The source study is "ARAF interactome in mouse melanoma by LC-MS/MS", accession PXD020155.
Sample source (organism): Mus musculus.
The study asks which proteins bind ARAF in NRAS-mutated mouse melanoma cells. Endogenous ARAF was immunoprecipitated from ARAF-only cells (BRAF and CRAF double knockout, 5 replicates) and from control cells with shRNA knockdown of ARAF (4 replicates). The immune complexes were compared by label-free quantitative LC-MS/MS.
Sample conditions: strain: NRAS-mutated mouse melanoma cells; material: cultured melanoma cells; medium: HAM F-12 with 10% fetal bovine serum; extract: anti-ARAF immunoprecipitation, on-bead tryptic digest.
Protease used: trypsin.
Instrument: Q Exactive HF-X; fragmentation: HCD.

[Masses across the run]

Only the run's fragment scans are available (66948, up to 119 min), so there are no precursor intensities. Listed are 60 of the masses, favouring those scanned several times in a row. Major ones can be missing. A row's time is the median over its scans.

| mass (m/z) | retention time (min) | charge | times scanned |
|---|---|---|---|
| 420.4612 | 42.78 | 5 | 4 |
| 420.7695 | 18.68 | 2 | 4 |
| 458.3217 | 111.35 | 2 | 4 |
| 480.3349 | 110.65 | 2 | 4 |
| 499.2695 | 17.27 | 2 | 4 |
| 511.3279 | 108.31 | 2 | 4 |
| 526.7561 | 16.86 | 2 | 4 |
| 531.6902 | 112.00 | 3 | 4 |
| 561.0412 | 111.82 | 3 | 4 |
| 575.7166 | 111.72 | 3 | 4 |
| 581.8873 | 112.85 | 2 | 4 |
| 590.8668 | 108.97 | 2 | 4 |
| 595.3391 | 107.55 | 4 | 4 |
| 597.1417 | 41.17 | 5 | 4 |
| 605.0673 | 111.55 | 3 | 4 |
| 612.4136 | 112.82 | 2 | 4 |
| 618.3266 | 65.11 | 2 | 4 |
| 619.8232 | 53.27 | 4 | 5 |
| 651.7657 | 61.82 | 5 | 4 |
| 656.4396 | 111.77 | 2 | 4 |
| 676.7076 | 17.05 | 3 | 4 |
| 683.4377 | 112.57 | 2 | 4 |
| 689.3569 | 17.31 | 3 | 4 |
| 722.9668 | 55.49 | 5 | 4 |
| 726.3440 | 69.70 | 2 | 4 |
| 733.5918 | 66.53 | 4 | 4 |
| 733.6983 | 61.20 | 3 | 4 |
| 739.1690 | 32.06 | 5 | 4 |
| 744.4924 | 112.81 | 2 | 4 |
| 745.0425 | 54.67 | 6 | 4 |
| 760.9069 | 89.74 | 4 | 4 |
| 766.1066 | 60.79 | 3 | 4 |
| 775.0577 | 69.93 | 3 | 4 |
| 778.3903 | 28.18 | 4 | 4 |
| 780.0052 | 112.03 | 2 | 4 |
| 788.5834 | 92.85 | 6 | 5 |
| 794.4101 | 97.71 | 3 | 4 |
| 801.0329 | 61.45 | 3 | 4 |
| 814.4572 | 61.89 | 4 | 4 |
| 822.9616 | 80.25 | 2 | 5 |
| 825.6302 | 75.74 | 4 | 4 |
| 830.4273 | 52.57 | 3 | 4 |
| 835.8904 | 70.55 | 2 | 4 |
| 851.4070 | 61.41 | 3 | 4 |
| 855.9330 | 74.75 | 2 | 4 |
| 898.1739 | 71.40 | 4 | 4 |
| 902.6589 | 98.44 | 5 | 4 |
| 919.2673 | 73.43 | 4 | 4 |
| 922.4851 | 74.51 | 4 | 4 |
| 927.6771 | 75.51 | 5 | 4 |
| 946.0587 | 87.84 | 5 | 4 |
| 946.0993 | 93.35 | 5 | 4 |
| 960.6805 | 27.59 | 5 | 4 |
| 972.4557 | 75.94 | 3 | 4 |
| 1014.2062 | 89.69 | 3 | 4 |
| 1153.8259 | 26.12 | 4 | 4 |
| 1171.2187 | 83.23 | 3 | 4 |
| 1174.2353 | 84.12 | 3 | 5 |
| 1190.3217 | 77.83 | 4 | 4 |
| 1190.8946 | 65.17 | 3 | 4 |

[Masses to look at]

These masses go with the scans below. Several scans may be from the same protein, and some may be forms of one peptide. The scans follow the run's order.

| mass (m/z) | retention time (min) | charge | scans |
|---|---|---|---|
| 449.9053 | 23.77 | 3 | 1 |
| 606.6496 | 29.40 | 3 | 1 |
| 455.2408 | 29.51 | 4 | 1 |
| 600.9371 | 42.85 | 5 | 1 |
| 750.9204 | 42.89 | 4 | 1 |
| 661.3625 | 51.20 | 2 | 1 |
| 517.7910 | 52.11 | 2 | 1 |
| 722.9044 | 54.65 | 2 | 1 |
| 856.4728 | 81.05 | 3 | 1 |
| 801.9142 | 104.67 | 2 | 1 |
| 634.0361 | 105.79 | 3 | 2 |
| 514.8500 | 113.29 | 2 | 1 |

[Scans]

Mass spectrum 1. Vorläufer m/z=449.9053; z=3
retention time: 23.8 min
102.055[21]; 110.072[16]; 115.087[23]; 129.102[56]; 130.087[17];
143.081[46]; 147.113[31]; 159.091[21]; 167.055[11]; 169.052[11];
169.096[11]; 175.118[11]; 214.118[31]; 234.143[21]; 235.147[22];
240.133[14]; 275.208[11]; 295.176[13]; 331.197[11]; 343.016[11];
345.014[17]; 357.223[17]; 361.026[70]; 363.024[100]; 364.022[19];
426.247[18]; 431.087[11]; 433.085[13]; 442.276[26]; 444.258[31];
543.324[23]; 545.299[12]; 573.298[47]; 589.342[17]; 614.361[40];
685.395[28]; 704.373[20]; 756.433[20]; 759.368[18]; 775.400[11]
Fragment annotation:
Imm-E 102.055
y1-H2O 129.102
y1-NH3 130.087
y1 147.113
Imm-W 159.091
b4-NH3^2 214.118
y2 275.208
y4^2 295.176
b3 357.223
b4-H2O 426.247
b4 444.258
b5 573.298
y4 589.342
y5 704.373
b7 759.368
y6 775.400
Top hit: RSLSEADWQKK
Confidence: 99%
Lower-ranked matches: none
Source protein: Methionine-R-sulfoxide reductase B2, mitochondrial (Msrb2, Q78J03)

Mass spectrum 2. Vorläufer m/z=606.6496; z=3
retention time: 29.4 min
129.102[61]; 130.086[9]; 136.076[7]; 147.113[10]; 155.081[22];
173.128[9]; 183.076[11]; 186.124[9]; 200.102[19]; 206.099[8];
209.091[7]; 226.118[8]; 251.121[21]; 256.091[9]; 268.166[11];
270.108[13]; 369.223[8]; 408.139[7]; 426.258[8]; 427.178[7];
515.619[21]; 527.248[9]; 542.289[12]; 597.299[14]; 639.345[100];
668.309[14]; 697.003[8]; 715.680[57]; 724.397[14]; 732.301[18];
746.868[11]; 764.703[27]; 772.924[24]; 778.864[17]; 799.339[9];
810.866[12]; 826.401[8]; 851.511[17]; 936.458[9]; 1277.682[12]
Fragment annotation:
b3-H2O 256.091
int(PGL) 268.166
int(DPG) 270.108
y3 369.223
y7^2 426.258
int(PAEE) 427.178
y14^3 515.619
y11^2 639.345
y13^2 724.397
y14^2 772.924
y7 851.511
y11 1277.682
Top hit: ASDPGLPAEEPKEKPPR
Confidence: 90%
Lower-ranked matches: none
Source protein: Multifunctional protein CAD (Cad, B2RQC6)

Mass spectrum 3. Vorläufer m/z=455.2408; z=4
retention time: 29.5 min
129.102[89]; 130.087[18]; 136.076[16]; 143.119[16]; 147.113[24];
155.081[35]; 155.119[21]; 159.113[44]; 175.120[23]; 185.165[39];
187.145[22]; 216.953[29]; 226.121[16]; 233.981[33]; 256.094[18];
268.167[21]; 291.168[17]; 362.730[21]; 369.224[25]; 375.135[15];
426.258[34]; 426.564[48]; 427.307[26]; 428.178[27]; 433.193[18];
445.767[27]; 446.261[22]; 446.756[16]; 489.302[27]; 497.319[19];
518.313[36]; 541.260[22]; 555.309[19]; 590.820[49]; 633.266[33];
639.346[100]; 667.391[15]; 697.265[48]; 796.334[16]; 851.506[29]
The same neutral mass as scan 2, at another charge and at about the same time. The peaks in common include that scan's y3, y7, y7^2 and y11^2.
Fragment annotation:
y1 175.120
b3-H2O 256.094
int(PGL) 268.167
y3 369.224
y7^2 426.258
y11^3 426.564
b5 428.178
y4 497.319
b6 541.260
y9^2 555.309
y10^2 590.820
y11^2 639.346
y7 851.506
Top hit: ASDPGLPAEEPKEKPPR
Confidence: 99%
Lower-ranked matches: none
Source protein: Multifunctional protein CAD (Cad, B2RQC6)

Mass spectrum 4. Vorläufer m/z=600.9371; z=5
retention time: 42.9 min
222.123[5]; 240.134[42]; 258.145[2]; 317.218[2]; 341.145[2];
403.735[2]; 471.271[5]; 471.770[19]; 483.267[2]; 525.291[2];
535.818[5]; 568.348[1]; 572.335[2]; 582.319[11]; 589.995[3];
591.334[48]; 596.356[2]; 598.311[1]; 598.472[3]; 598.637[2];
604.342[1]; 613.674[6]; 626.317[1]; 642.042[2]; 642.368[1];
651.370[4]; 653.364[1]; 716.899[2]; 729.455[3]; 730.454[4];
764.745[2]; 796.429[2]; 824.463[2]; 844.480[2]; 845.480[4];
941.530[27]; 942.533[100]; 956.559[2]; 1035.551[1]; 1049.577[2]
Fragment annotation:
b7^2 403.735
y4 483.267
y9^2 525.291
b10-H2O^2 572.335
b15^3 589.995
y5 596.356
b16^3 613.674
b17^3 651.370
b20^3 764.745
y7 824.463
y9 1049.577
Top hit: RIVTHAQLLEQHRGQALPQDLLHQAK
Confidence: 90%
Lower-ranked matches: none
Source protein: Multifunctional protein CAD (Cad, B2RQC6)
Further peaks fit a co-eluting peptide: EKPDGELLGIK, 2+, precursor 599.84. Ions: b2 258.145, y3 317.218, y7 729.455, y8 844.480, y9 941.530

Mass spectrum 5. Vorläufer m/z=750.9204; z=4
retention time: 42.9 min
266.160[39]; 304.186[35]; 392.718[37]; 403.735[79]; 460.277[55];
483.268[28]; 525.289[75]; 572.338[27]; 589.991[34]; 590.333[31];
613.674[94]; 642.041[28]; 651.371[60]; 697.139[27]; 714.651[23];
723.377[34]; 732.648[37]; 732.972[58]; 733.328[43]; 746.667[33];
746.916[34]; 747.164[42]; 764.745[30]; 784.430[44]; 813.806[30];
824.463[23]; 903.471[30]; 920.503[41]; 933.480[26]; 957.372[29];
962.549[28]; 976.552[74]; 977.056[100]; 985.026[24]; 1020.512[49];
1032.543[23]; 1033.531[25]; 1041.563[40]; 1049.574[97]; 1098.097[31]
The same neutral mass as scan 4, at another charge and at about the same time. The peaks in common include scan 4's b15^3, b16^3, b17^3, b20^3, y4, y7, y9 and y9^2.
Fragment annotation:
b5^2 304.186
b7^2 403.735
b8^2 460.277
y4 483.268
y9^2 525.289
b10-H2O^2 572.338
b15^3 589.991
b5-NH3 590.333
b16^3 613.674
b17^3 651.371
parent-NH3^4 746.667
parent-NH3^4 M+1 746.916
parent-NH3^4 M+2 747.164
b20^3 764.745
y7 824.463
y16^2 920.503
b17^2 976.552
b17^2 M+1 977.056
y17^2 985.026
y9-NH3 1032.543
y18^2 1041.563
y9 1049.574
y19^2 1098.097
Top hit: RIVTHAQLLEQHRGQALPQDLLHQAK
Confidence: 90%
Lower-ranked matches: none
Source protein: Multifunctional protein CAD (Cad, B2RQC6)

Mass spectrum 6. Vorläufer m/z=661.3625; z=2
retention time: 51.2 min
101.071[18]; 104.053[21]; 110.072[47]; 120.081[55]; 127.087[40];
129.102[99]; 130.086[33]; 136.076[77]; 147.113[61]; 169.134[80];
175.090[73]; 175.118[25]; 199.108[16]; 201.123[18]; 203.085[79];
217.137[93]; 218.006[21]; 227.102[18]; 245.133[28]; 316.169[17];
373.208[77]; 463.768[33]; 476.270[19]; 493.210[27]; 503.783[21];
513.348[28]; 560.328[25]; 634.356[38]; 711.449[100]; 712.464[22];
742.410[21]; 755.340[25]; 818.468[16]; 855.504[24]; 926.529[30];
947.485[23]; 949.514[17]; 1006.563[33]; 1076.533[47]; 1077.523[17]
Fragment annotation:
Imm-M 104.053
Imm-F 120.081
y1-H2O 129.102
y1-NH3 130.086
y1 147.113
a2 175.090
b2 203.085
b3 316.169
y3 373.208
y9^2 503.783
y10^2 560.328
y7 818.468
b9 949.514
y9 1006.563
Top hit: AMLSTGFKIPEK
Confidence: 90%
Lower-ranked matches: none
Source protein: Multifunctional protein CAD (Cad, B2RQC6)
Further peaks fit a co-eluting peptide: ELRIETIAASSTPTPIRK, 3+, precursor 661.71. Ions: y4 513.348, y6 711.449, b6 742.410, b8 926.529

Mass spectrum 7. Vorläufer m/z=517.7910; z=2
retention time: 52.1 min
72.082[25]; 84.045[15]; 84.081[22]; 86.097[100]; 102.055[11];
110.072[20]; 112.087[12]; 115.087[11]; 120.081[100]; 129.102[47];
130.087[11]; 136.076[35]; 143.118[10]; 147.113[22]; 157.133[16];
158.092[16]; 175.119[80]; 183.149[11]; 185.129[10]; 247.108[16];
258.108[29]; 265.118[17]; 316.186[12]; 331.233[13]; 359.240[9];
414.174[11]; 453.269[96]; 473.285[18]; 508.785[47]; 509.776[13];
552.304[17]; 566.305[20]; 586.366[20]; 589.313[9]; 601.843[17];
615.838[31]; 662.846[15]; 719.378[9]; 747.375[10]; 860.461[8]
Fragment annotation:
Imm-V 72.082
Imm-E-H2O 84.045
Imm-L/I 86.097
a1 102.055
Imm-R-NH3 112.087
Imm-F 120.081
int(AL-CO) 157.133
y1-NH3 158.092
y1 175.119
int(AL) 185.129
y3 359.240
y8^2 453.269
parent-H2O^2 508.785
b5 589.313
a7 719.378
b7 747.375
b8 860.461
Top hit: EGRVFSALR
Confidence: 99%
Lower-ranked matches: none
Source protein: Cytohesin 2 (Cyth2, A0A1B0GQW2)

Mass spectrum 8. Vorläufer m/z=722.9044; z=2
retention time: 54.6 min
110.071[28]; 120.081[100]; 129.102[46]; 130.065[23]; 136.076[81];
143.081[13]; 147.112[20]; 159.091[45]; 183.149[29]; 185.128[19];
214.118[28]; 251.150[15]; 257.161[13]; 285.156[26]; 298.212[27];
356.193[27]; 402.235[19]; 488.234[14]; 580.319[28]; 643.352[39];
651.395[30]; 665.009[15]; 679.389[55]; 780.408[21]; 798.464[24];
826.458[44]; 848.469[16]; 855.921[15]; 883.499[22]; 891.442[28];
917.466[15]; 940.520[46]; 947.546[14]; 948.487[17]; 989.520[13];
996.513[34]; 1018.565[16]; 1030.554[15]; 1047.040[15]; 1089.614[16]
Fragment annotation:
y1-H2O 129.102
b2 143.081
y1 147.112
b3 214.118
a4 257.161
b4 285.156
b5 356.193
y14-NH3^2 643.352
y8 848.469
y9 947.546
y10 1018.565
y11 1089.614
Top hit: AAAAAAAVSLTVAETK
Confidence: 99%
Lower-ranked matches: none
Source protein: Agenet-like domain-containing protein (Fxr2, Q3TA75)

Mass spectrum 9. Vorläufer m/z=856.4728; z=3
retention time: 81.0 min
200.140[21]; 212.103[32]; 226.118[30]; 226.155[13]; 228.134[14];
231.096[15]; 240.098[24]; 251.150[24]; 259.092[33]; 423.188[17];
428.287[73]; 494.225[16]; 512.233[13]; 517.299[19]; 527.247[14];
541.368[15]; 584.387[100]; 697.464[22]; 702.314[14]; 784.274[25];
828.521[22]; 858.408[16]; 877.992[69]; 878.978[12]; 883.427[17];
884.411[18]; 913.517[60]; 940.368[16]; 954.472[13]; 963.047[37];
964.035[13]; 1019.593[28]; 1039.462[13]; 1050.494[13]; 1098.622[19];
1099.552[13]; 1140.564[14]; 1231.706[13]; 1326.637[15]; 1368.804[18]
Fragment annotation:
a2 231.096
b2 259.092
b5-H2O 512.233
y16^2 877.992
y17^2 913.517
y18^2 963.047
y19^2 1019.593
y21^2 1098.622
y11 1231.706
y12 1368.804
Top hit: EELSALVAPAFAHTSQVLIDKSLK
Confidence: 90%
Lower-ranked matches: none
Source protein: Multifunctional protein CAD (Cad, B2RQC6)

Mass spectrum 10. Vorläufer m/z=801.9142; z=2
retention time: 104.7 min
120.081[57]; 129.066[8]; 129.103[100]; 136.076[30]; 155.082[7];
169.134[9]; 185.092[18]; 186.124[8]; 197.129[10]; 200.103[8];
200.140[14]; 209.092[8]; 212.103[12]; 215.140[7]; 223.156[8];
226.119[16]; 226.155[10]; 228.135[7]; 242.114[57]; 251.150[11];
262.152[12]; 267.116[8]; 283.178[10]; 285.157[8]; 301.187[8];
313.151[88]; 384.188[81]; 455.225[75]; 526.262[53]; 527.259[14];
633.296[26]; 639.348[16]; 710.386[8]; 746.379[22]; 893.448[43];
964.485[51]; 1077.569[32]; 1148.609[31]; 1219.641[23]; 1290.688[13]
Fragment annotation:
Imm-F 120.081
int(AG) 129.066
b2 185.092
int(AGA) 200.103
int(LN-CO) 200.140
int(LN) 228.135
b3 242.114
y2 262.152
a4 285.157
b4 313.151
b5 384.188
b6 455.225
b7 526.262
y5 633.296
b8 639.348
b9 710.386
y6 746.379
y7 893.448
y8 964.485
y9 1077.569
y10 1148.609
y11 1219.641
y12 1290.688
Top hit: (ac)-AAGAAAALAFLNQESR
Confidence: 99%
Lower-ranked matches: none
Source protein: Nucleoplasmin-3 (Npm3, Q9CPP0)

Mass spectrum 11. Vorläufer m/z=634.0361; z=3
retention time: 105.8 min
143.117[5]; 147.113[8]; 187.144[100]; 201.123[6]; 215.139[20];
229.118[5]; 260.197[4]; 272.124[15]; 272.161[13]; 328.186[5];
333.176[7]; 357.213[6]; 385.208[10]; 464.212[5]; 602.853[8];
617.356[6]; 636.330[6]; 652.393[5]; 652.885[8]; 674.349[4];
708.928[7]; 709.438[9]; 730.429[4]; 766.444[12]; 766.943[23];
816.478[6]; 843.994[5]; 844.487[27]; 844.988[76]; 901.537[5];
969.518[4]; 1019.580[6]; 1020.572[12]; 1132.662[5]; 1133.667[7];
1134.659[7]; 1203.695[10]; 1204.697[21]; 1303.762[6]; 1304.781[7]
Fragment annotation:
y1 147.113
a2 187.144
b2 215.139
int(GVD) 272.124
b3 272.161
int(VDL) 328.186
y3 333.176
int(ALAT) 357.213
int(LGVD) 385.208
y4 464.212
Top hit: TLGVDLVALATRIIMGEK
Confidence: 90%
Lower-ranked matches: none
Source protein: Multifunctional protein CAD (Cad, B2RQC6)

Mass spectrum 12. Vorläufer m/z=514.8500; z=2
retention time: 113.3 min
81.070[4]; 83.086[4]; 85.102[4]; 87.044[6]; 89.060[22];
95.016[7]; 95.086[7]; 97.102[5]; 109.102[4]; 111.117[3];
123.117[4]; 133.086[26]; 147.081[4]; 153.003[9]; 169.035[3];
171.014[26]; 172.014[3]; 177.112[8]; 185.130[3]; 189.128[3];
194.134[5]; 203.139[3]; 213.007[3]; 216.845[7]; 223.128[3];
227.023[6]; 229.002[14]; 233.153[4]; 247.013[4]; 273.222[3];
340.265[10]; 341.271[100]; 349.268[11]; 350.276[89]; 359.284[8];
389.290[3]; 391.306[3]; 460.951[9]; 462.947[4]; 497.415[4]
Fragment annotation: none made
Top hit: unknown

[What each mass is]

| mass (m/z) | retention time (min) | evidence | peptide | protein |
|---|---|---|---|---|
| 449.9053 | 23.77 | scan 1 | RSLSEADWQKK | Msrb2 |
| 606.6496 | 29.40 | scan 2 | ASDPGLPAEEPKEKPPR | Cad |
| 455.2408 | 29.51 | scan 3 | ASDPGLPAEEPKEKPPR | Cad |
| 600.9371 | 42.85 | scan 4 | RIVTHAQLLEQHRGQALPQDLLHQAK | Cad |
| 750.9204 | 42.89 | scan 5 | RIVTHAQLLEQHRGQALPQDLLHQAK | Cad |
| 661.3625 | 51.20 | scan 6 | AMLSTGFKIPEK | Cad |
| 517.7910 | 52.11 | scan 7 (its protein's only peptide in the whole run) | EGRVFSALR | Cyth2 (rests on one peptide) |
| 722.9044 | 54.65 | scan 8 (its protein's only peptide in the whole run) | AAAAAAAVSLTVAETK | Fxr2 (rests on one peptide) |
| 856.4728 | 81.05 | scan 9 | EELSALVAPAFAHTSQVLIDKSLK | Cad |
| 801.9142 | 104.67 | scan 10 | (ac)-AAGAAAALAFLNQESR | Npm3 |
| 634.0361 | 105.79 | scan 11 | TLGVDLVALATRIIMGEK | Cad |
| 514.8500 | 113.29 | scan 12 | unassigned | - |

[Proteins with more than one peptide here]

- Scans 2, 3, 4, 5, 6, 9 and 11: 5 peptides of Multifunctional protein CAD (Cad, B2RQC6). These scans cover residues 572-595, 842-867, 1229-1246, 1302-1313 and 1858-1874 of its 2225 residues.